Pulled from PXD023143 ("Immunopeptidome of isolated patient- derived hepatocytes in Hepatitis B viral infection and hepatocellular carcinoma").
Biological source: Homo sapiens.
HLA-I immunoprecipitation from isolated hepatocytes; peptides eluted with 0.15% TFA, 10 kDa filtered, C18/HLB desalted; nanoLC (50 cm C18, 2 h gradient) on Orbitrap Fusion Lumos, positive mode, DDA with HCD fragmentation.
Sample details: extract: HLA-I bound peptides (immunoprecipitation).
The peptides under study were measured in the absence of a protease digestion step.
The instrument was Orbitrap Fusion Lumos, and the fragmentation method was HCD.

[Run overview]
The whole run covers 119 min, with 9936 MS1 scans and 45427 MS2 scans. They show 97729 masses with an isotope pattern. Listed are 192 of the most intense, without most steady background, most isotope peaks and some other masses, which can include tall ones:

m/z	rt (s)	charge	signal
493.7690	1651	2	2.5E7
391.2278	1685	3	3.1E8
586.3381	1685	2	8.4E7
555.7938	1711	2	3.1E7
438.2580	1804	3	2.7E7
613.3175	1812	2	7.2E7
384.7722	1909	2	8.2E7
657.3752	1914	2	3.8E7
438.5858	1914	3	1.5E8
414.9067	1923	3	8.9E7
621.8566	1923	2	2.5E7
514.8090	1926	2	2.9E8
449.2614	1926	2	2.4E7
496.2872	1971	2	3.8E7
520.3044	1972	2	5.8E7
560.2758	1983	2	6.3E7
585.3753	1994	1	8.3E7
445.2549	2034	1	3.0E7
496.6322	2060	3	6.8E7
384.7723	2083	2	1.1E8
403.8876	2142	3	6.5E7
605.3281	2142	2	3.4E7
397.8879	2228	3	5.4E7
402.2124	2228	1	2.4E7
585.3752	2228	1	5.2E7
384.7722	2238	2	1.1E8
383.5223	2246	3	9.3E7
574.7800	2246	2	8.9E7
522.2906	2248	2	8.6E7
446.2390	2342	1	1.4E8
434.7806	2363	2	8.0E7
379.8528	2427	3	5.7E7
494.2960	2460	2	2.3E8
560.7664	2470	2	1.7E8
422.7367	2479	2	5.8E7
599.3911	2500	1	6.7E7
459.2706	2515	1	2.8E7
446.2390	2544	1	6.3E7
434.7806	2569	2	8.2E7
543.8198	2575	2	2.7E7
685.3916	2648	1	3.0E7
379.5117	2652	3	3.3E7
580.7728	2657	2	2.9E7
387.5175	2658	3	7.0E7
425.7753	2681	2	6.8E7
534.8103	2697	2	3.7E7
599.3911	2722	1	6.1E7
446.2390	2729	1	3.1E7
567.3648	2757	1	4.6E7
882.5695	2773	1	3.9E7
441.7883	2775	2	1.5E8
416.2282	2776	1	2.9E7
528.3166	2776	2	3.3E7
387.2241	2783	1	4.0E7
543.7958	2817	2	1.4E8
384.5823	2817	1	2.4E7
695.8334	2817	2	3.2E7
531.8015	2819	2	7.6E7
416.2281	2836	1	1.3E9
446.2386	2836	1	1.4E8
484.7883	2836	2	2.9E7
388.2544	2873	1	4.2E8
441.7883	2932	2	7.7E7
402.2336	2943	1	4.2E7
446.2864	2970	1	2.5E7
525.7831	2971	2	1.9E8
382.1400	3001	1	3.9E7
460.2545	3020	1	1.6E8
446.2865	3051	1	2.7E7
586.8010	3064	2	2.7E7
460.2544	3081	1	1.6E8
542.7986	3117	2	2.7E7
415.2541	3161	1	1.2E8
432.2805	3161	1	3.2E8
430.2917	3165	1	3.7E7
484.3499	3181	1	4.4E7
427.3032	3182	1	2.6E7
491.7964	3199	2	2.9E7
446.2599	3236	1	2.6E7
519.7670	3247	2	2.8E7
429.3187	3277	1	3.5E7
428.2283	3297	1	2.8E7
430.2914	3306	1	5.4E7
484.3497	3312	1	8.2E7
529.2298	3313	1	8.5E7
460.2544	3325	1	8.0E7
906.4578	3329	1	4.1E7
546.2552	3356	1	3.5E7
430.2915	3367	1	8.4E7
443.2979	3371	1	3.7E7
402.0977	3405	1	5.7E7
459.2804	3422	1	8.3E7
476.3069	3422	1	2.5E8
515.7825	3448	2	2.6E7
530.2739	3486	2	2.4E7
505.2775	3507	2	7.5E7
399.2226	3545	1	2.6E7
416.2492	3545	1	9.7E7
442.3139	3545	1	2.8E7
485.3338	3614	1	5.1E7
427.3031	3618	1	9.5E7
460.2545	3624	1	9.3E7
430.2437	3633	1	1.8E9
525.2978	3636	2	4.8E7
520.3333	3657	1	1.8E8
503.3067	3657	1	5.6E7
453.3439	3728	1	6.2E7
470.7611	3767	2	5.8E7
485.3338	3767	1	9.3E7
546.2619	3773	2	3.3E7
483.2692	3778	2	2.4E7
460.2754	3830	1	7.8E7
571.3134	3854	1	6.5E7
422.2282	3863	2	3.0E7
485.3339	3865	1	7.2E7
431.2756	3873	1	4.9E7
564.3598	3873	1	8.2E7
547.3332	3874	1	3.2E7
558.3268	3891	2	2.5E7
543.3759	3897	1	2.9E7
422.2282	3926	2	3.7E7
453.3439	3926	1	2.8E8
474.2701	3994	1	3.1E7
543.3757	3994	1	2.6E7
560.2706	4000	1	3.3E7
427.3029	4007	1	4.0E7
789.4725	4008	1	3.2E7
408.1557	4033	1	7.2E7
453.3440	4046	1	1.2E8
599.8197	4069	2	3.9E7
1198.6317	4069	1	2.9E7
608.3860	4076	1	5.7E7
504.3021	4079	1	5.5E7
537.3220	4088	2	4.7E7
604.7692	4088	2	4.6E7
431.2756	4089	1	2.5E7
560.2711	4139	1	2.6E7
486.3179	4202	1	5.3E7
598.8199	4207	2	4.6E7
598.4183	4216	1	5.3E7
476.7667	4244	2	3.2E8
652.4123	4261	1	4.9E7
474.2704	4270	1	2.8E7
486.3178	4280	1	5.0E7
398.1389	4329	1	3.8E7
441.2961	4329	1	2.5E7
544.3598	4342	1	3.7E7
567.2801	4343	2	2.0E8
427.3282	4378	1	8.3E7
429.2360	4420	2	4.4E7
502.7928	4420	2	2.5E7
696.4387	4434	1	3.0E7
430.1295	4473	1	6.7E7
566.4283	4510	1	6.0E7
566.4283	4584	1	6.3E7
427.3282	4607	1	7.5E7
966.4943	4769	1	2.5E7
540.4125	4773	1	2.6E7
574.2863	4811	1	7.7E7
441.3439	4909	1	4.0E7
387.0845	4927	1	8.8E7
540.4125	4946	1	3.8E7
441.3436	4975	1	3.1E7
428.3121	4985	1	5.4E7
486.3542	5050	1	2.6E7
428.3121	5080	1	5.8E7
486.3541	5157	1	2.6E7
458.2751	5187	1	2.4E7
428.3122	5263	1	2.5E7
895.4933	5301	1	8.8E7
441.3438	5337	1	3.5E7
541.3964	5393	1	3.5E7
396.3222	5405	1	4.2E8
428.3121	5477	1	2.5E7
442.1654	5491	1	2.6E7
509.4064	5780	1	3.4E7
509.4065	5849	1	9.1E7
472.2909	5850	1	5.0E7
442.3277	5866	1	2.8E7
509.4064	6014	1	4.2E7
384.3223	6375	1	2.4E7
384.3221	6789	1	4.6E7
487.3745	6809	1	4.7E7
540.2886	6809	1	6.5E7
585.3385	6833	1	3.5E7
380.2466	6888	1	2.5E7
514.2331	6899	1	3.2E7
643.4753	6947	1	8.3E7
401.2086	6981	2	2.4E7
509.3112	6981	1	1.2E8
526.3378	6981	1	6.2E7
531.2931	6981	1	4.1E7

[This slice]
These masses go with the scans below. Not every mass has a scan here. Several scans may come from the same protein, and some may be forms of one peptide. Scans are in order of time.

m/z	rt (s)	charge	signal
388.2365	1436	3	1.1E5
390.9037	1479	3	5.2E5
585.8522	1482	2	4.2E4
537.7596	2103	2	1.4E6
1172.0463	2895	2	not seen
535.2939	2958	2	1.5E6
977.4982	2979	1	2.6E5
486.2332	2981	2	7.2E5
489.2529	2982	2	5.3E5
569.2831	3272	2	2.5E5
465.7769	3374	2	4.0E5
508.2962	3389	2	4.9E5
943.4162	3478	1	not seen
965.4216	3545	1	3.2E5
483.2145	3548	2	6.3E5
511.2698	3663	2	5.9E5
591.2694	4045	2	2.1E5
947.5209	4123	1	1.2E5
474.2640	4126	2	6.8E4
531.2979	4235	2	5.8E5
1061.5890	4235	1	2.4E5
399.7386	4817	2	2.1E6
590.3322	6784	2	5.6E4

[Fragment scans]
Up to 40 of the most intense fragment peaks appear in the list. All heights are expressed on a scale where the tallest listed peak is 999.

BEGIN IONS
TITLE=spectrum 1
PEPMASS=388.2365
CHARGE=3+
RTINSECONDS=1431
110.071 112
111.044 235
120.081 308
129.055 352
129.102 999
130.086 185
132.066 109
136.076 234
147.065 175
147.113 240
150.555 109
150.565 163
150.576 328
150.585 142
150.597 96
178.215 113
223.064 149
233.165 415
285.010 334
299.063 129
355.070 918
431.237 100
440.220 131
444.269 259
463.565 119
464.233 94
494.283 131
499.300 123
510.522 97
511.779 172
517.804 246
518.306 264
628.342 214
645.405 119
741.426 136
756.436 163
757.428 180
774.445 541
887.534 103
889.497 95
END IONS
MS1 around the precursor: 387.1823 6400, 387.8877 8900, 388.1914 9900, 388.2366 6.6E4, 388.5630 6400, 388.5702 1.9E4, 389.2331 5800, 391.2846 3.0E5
Peak identities: 120.08 -> F immonium, 129.10 -> y1-H2O+, 130.09 -> y1-NH3+, 147.11 -> y1+, 444.27 -> y7++, 499.30 -> DRVK internal, 517.80 -> y8++, 518.31 -> y8++ 13C, 645.41 -> y5+, 756.44 -> y6-H2O+, 757.43 -> y6-NH3+, 774.45 -> y6+, 887.53 -> y7+
Sequence: KFIEDRVKK
Confidence in the match: 99%
Lower-ranked matches: none found
Source protein: T-complex protein 1 subunit zeta (CCT6A, P40227)

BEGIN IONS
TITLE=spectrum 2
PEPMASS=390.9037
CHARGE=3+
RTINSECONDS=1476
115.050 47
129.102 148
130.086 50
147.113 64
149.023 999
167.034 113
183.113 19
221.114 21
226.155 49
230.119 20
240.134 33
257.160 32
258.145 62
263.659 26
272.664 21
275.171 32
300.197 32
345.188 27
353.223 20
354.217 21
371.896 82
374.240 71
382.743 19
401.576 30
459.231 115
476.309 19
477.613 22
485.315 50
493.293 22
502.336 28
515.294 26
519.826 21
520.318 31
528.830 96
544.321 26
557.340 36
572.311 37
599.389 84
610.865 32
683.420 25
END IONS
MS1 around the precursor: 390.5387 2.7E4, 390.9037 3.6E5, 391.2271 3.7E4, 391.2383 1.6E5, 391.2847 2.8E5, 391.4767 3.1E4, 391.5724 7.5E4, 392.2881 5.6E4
Peak identities: 115.05 -> b2+, 129.10 -> y1-H2O+, 130.09 -> y1-NH3+, 147.11 -> y1+, 221.11 -> b5-H2O++, 230.12 -> b5++, 257.16 -> y2-H2O+, 258.15 -> y2-NH3+, 275.17 -> y2+, 300.20 -> y5++, 345.19 -> STR internal, 371.90 -> y10+++, 374.24 -> y3+, 459.23 -> b5+, 476.31 -> y8-H2O++, 485.32 -> y8++, 502.34 -> y4+, 519.83 -> y9-H2O++, 520.32 -> y9-NH3++, 528.83 -> y9++, 544.32 -> a6+, 557.34 -> y10++, 572.31 -> b6+, 599.39 -> y5+
Sequence: GGSTRIPKVQK
Confidence in the match: 99%
Lower-ranked matches: none found
Source protein: Heat shock 70 kDa protein 1A (HSPA1A, P0DMV8) (or a close relative)

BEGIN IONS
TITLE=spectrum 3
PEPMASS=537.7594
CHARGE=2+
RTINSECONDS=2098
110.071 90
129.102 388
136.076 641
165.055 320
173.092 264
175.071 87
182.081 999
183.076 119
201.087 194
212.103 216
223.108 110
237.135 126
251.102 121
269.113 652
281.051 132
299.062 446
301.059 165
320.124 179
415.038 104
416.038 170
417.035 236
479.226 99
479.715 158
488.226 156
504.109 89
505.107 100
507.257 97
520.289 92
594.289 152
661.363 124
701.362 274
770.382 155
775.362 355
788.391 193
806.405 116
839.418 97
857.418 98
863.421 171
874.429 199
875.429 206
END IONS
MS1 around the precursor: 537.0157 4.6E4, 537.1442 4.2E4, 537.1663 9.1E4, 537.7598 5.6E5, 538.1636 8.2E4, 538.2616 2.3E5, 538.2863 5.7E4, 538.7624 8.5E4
Peak identities: 136.08 -> Y immonium, 173.09 -> a2+, 175.07 -> SS internal, 182.08 -> y1+, 183.08 -> b2-H2O+, 201.09 -> b2+, 251.10 -> y2-H2O+, 269.11 -> y2+, 507.26 -> KQYS internal, 701.36 -> b6-H2O+, 775.36 -> y6+, 788.39 -> b7-H2O+, 806.41 -> b7+, 874.43 -> y7+, 875.43 -> b8-H2O+
Sequence: EAVKQYSSY
Confidence in the match: 99%
Lower-ranked matches: none found
Source protein: 6-phosphofructo-2-kinase/fructose-2,6-bisphosphatase 3 (PFKFB3, Q16875)

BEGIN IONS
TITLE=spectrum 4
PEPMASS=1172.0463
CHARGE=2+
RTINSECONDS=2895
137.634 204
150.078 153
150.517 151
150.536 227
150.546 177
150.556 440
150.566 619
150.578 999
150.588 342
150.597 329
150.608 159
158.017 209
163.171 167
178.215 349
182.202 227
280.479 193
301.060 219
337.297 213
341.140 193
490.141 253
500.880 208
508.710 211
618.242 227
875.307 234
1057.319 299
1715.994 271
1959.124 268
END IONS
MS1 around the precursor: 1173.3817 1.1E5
Peak identities: none
Sequence: unassigned

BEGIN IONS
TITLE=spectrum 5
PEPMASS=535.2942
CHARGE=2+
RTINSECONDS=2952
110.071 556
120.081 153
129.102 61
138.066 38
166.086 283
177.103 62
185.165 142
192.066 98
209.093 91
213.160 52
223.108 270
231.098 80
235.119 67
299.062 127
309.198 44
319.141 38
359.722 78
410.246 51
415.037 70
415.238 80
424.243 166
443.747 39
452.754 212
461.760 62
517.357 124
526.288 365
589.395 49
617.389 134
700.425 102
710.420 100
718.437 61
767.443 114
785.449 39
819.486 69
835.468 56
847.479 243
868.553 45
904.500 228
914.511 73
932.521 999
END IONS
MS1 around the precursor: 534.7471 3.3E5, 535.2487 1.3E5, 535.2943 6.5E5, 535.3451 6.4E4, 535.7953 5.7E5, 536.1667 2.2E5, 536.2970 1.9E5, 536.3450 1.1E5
Peak identities: 110.07 -> H immonium, 120.08 -> F immonium, 166.09 -> y1+, 223.11 -> y2+, 231.10 -> TE internal, 235.12 -> b2+, 309.20 -> b5++, 359.72 -> b6++, 415.24 -> b7-H2O++, 424.24 -> b7++, 443.75 -> b8-H2O++, 452.75 -> b8++, 526.29 -> parent-H2O++, 589.40 -> a5+, 617.39 -> b5+, 700.43 -> b6-H2O+, 710.42 -> PRIITE internal, 718.44 -> b6+, 819.49 -> a7+, 835.47 -> y7+, 847.48 -> b7+, 904.50 -> b8+, 914.51 -> y8-H2O+, 932.52 -> y8+
Sequence: HPRIITEGF
Confidence in the match: 99%
Lower-ranked matches: none found
Source protein: T-complex protein 1 subunit zeta (CCT6A, P40227)

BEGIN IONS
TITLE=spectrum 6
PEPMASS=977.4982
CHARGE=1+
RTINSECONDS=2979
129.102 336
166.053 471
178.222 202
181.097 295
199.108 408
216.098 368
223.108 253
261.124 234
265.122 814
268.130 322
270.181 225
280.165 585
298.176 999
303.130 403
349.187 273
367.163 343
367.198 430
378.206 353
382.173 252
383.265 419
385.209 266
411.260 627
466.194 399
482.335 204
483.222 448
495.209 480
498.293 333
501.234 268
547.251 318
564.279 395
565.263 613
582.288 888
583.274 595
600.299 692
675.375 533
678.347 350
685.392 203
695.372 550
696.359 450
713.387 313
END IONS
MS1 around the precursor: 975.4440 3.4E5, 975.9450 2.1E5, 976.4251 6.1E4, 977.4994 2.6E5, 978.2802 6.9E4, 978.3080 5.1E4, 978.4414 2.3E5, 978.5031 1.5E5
Peak identities: 166.05 -> y1+, 181.10 -> PT-H2O internal, 199.11 -> PT internal, 216.10 -> b2+, 265.12 -> y2+, 280.17 -> PTV-H2O internal, 298.18 -> PTV internal, 303.13 -> b3+, 378.21 -> y3+, 382.17 -> b4-H2O+, 385.21 -> SPTV internal, 411.26 -> PTVI internal, 483.22 -> b5-H2O+, 501.23 -> b5+, 582.29 -> b6-H2O+, 583.27 -> b6-NH3+, 600.30 -> b6+, 675.38 -> y6+, 685.39 -> a7+, 695.37 -> b7-H2O+, 696.36 -> b7-NH3+, 713.39 -> b7+
Sequence: TNSPTVIVM[Oxidation]
Confidence in the match: 99%
Lower-ranked matches: none found
Source protein: 6-phosphofructo-2-kinase/fructose-2,6-bisphosphatase 3 (PFKFB3, Q16875)

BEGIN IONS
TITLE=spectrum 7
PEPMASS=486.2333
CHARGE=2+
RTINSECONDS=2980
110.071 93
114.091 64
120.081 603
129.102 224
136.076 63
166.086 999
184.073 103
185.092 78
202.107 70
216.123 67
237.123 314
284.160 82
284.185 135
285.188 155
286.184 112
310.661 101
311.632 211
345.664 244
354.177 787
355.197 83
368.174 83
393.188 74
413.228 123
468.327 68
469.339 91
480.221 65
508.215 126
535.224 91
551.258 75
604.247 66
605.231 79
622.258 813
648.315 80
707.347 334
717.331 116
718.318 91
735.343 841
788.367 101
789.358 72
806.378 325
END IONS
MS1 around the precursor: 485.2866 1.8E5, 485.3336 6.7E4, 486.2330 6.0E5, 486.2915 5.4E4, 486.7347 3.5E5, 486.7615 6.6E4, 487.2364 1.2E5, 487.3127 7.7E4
Peak identities: 110.07 -> H immonium, 120.08 -> F immonium, 166.09 -> y1+, 185.09 -> b2+, 237.12 -> y2+, 311.63 -> b6++, 368.17 -> b7++, 393.19 -> b4+, 480.22 -> a5+, 508.22 -> b5+, 535.22 -> PAHDN internal, 604.25 -> b6-H2O+, 605.23 -> b6-NH3+, 622.26 -> b6+, 648.32 -> PAHDNI internal, 707.35 -> a7+, 717.33 -> b7-H2O+, 718.32 -> b7-NH3+, 735.34 -> b7+, 788.37 -> b8-H2O+, 789.36 -> b8-NH3+, 806.38 -> b8+
Sequence: SPAHDNIAF
Confidence in the match: 99%
Lower-ranked matches: none found
Source protein: Inositol 1,4,5-triphosphate receptor associated 2 (IRAG2, Q12912)

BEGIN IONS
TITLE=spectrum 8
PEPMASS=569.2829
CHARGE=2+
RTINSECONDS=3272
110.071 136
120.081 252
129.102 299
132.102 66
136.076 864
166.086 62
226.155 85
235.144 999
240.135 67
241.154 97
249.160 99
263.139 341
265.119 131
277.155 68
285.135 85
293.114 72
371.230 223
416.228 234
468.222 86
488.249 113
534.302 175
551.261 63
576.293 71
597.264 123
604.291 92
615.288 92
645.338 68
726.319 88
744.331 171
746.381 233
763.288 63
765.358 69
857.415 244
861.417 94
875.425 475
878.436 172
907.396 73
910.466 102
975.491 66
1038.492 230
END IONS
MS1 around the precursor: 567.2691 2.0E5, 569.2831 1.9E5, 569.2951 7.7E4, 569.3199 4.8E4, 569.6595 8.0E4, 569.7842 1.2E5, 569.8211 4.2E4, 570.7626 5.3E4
Peak identities: 110.07 -> H immonium, 120.08 -> F immonium, 132.10 -> y1+, 136.08 -> Y immonium, 235.14 -> a2+, 263.14 -> b2+, 265.12 -> YE-CO internal, 285.14 -> HF internal, 293.11 -> YE internal, 416.23 -> y3+, 468.22 -> TTQH internal, 645.34 -> y5+, 746.38 -> y6+, 857.42 -> y7-H2O+, 875.43 -> y7+, 1038.49 -> y8+
Sequence: VYETTQHFI
Confidence in the match: 99%
Lower-ranked matches: none found
Source protein: Protein ERGIC-53 (LMAN1, P49257)

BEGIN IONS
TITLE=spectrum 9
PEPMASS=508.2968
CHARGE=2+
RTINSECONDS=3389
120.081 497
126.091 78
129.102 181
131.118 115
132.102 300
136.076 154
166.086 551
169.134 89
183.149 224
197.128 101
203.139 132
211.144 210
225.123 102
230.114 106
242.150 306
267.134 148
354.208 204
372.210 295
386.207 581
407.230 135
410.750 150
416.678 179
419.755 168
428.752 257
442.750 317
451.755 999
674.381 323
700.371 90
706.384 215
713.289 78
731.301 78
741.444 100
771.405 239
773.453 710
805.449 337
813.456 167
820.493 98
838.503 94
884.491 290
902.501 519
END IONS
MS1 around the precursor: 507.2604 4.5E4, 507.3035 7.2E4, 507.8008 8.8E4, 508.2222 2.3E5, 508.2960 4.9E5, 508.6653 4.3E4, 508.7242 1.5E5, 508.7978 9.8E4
Peak identities: 132.10 -> y1+, 183.15 -> a2+, 203.14 -> y2+, 211.14 -> b2+, 407.23 -> b7++, 419.76 -> y8-CH4SO++, 442.75 -> b8++, 451.76 -> y8++, 700.37 -> PVKVM[Oxidation]E internal, 706.38 -> y6+, 805.45 -> y7+, 813.46 -> b7+, 820.49 -> b8-CH4SO+, 838.50 -> y8-CH4SO+, 884.49 -> b8+, 902.50 -> y8+
Sequence: LPVKVM[Oxidation]EAL
Confidence in the match: 95%
Lower-ranked matches: none found
Source protein: Nuclear pore complex protein Nup133 (NUP133, Q8WUM0)

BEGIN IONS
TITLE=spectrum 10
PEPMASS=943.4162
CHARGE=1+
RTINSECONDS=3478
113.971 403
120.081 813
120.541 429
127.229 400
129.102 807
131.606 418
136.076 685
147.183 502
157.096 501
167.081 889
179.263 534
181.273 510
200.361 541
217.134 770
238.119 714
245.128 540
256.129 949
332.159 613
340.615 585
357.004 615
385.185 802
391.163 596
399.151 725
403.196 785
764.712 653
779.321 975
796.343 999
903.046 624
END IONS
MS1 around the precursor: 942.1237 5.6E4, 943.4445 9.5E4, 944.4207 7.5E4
Peak identities: 120.08 -> F immonium, 217.13 -> a2+, 238.12 -> PSA-H2O internal, 245.13 -> b2+, 256.13 -> PSA internal, 332.16 -> b3+, 385.19 -> b4-H2O+, 403.20 -> b4+, 779.32 -> y8-NH3+, 796.34 -> y8+
Sequence: FPSASSNSF
Confidence in the match: 90%
Lower-ranked matches: none found
Source protein: C3a anaphylatoxin chemotactic receptor (C3AR1, Q16581)

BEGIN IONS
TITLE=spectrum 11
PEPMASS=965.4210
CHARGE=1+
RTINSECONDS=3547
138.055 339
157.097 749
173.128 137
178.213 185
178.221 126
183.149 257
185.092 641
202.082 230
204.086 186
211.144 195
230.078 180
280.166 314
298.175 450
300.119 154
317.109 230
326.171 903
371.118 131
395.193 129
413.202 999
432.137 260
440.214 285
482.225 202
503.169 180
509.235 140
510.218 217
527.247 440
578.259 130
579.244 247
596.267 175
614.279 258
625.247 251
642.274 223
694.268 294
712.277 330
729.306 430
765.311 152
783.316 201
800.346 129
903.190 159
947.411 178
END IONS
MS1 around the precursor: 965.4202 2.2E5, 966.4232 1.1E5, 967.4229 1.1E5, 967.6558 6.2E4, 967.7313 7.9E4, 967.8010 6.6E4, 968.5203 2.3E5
Peak identities: 157.10 -> a2+, 183.15 -> PL-CO internal, 185.09 -> b2+, 202.08 -> NS internal, 211.14 -> PL internal, 230.08 -> DN internal, 298.18 -> b3+, 317.11 -> DNS internal, 326.17 -> PLD internal, 395.19 -> b4-H2O+, 413.20 -> b4+, 432.14 -> DNSD internal, 440.21 -> PLDN internal, 509.24 -> b5-H2O+, 510.22 -> b5-NH3+, 527.25 -> b5+, 596.27 -> b6-H2O+, 614.28 -> b6+, 642.27 -> PLDNSD internal, 712.28 -> b7-NH3+, 729.31 -> b7+, 783.32 -> b8-NH3+, 800.35 -> b8+, 947.41 -> parent-H2O+
Sequence: SPLDNSDAF
Confidence in the match: 99%
Lower-ranked matches: none found
Source protein: C3a anaphylatoxin chemotactic receptor (C3AR1, Q16581)

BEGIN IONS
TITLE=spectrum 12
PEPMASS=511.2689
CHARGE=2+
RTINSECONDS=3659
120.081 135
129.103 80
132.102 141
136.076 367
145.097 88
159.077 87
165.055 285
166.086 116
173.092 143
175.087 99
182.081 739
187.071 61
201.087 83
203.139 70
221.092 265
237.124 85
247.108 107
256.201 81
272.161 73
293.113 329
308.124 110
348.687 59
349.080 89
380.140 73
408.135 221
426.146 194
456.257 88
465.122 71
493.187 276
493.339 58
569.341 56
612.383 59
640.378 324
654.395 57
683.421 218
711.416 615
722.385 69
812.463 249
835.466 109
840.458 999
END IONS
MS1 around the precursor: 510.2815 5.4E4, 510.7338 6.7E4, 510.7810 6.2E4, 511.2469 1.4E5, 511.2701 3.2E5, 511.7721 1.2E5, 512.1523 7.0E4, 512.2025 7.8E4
Peak identities: 136.08 -> Y immonium, 159.08 -> a2+, 173.09 -> AE-CO internal, 182.08 -> y1+, 187.07 -> b2+, 201.09 -> AE internal, 272.16 -> a3+, 293.11 -> y2-H2O+, 456.26 -> b4+, 569.34 -> b5+, 612.38 -> a6+, 640.38 -> b6+, 683.42 -> a7+, 711.42 -> b7+, 722.39 -> y6+, 812.46 -> a8+, 835.47 -> y7+, 840.46 -> b8+
Sequence: DALRLAAEY
Confidence in the match: 99%
Lower-ranked matches: none found
Source protein: C2 calcium-dependent domain-containing protein 4A (C2CD4A, Q8NCU7) (or a close relative)

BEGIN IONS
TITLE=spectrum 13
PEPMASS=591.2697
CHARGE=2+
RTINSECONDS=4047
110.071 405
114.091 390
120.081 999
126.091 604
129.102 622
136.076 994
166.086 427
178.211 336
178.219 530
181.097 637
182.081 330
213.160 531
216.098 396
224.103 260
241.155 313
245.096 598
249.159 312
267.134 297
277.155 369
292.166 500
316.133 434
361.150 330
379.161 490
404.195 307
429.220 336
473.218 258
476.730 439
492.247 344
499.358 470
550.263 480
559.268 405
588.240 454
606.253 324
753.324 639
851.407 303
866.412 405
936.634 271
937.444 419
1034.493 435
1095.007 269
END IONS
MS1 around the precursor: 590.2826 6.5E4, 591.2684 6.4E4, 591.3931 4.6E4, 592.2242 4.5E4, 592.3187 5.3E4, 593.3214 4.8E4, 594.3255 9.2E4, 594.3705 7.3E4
Peak identities: 110.07 -> H immonium, 120.08 -> F immonium, 166.09 -> y1+, 181.10 -> b2-CH4SO+, 245.10 -> b2+, 267.13 -> y2+, 316.13 -> b3+, 404.20 -> y3+, 429.22 -> b4+, 559.27 -> parent-CH4SO++, 588.24 -> y5-H2O+, 606.25 -> y5+, 753.32 -> y6+, 851.41 -> b8-CH4SO+, 866.41 -> y7+, 937.44 -> y8+, 1034.49 -> y9+
Sequence: M[Oxidation]PALFSDHTF
Confidence in the match: 99%
Lower-ranked matches: none found
Source protein: Integrator complex subunit 4 (INTS4, Q96HW7)

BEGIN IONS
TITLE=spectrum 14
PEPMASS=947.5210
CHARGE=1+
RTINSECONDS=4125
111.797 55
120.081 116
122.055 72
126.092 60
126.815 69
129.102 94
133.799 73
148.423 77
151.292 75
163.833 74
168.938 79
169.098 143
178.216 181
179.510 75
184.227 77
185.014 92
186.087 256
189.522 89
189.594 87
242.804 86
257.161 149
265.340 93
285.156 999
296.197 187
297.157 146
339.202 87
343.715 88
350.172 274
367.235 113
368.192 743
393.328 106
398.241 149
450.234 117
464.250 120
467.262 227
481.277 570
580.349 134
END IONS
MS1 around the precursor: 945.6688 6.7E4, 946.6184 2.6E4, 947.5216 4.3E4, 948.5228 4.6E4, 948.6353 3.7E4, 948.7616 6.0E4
Peak identities: 169.10 -> PA internal, 186.09 -> b2+, 257.16 -> a3+, 285.16 -> b3+, 350.17 -> y3+, 398.24 -> b4+, 481.28 -> b5-H2O+, 580.35 -> b6-H2O+
Sequence: NAVITVPAY
Confidence in the match: 85%
Lower-ranked matches: none found
Source protein: Heat shock 70 kDa protein 1A (HSPA1A, P0DMV8) (or a close relative)

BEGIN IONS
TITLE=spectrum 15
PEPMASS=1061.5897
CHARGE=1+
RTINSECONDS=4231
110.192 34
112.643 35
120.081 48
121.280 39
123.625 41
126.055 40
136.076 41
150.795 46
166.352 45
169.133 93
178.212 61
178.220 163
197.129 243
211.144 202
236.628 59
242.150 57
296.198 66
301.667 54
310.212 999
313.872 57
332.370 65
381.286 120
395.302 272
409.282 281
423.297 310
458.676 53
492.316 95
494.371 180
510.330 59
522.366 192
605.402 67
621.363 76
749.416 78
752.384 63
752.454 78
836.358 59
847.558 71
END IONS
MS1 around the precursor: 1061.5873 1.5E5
Peak identities: 136.08 -> Y immonium, 169.13 -> PV-CO internal, 197.13 -> PV internal, 211.14 -> b2+, 310.21 -> b3+, 395.30 -> a4+, 409.28 -> PVIV internal, 423.30 -> b4+, 494.37 -> a5+, 510.33 -> PVIVT internal, 522.37 -> b5+, 605.40 -> b6-H2O+, 752.38 -> y6+, 752.45 -> b7+
Sequence: IPVIVTEQY
Confidence in the match: 99%
Lower-ranked matches: none found
Source protein: Isochorismatase domain-containing protein 1 (ISOC1, Q96CN7)

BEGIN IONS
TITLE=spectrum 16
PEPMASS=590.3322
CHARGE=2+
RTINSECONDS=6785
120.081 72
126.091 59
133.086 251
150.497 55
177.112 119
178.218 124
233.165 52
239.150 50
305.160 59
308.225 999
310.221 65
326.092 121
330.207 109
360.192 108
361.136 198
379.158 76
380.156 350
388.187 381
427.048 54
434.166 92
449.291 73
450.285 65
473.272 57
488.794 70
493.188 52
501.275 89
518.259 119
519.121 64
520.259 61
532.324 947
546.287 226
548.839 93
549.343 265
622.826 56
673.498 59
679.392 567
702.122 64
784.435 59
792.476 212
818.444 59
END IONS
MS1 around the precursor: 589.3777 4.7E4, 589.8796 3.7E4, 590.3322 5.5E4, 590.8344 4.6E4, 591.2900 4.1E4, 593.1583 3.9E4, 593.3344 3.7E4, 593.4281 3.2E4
Peak identities: 120.08 -> F immonium, 305.16 -> y2-NH3+, 360.19 -> a3+, 388.19 -> b3+, 473.27 -> a4+, 501.28 -> b4+, 532.32 -> y4+, 679.39 -> y5+, 792.48 -> y6+
Sequence: [Gln->pyro-Glu]-QYILFPLRF
Confidence in the match: 90%
Lower-ranked matches: none found
Source protein: TELO2-interacting protein 1 homolog (TTI1, O43156)

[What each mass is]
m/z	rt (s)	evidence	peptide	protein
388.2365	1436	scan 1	KFIEDRVKK	CCT6A
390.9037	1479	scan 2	GGSTRIPKVQK	HSPA1A (or a close relative)
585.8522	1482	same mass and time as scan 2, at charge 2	GGSTRIPKVQK	HSPA1A (or a close relative)
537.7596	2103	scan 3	EAVKQYSSY	PFKFB3
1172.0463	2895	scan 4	unlabelled	-
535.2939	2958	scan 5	HPRIITEGF	CCT6A
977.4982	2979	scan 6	TNSPTVIVM[Oxidation]	PFKFB3
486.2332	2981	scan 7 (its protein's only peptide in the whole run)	SPAHDNIAF	IRAG2 (rests on one peptide)
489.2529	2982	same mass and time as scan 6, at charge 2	TNSPTVIVM[Oxidation]	PFKFB3
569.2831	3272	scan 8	VYETTQHFI	LMAN1
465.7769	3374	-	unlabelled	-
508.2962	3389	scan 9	LPVKVM[Oxidation]EAL	NUP133
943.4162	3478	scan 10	FPSASSNSF	C3AR1
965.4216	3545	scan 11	SPLDNSDAF	C3AR1
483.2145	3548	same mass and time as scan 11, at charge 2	SPLDNSDAF	C3AR1
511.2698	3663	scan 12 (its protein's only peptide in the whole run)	DALRLAAEY	C2CD4A (or a close relative) (rests on one peptide)
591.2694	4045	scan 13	M[Oxidation]PALFSDHTF	INTS4
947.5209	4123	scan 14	NAVITVPAY	HSPA1A (or a close relative)
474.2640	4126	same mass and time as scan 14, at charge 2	NAVITVPAY	HSPA1A (or a close relative)
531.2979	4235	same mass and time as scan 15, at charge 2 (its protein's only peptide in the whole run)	IPVIVTEQY	ISOC1 (rests on one peptide)
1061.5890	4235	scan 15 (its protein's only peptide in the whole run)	IPVIVTEQY	ISOC1 (rests on one peptide)
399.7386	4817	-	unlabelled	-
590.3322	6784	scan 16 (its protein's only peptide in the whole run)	[Gln->pyro-Glu]-QYILFPLRF	TTI1 (rests on one peptide)

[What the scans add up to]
- Scans 1 and 5: 2 peptides of T-complex protein 1 subunit zeta (CCT6A, P40227). These scans cover residues 115-123 and 265-273 of its 531 residues.
- Scans 2 and 14: 2 peptides of Heat shock 70 kDa protein 1A (HSPA1A, P0DMV8). These scans cover residues 141-149 and 338-348 of its 641 residues. Each could also come from a close relative.
- Scans 3 and 6: 2 peptides of 6-phosphofructo-2-kinase/fructose-2,6-bisphosphatase 3 (PFKFB3, Q16875). These scans cover residues 32-40 and 77-85 of its 520 residues.
- Scans 10 and 11: 2 peptides of C3a anaphylatoxin chemotactic receptor (C3AR1, Q16581). These scans cover residues 281-289 and 297-305 of its 482 residues.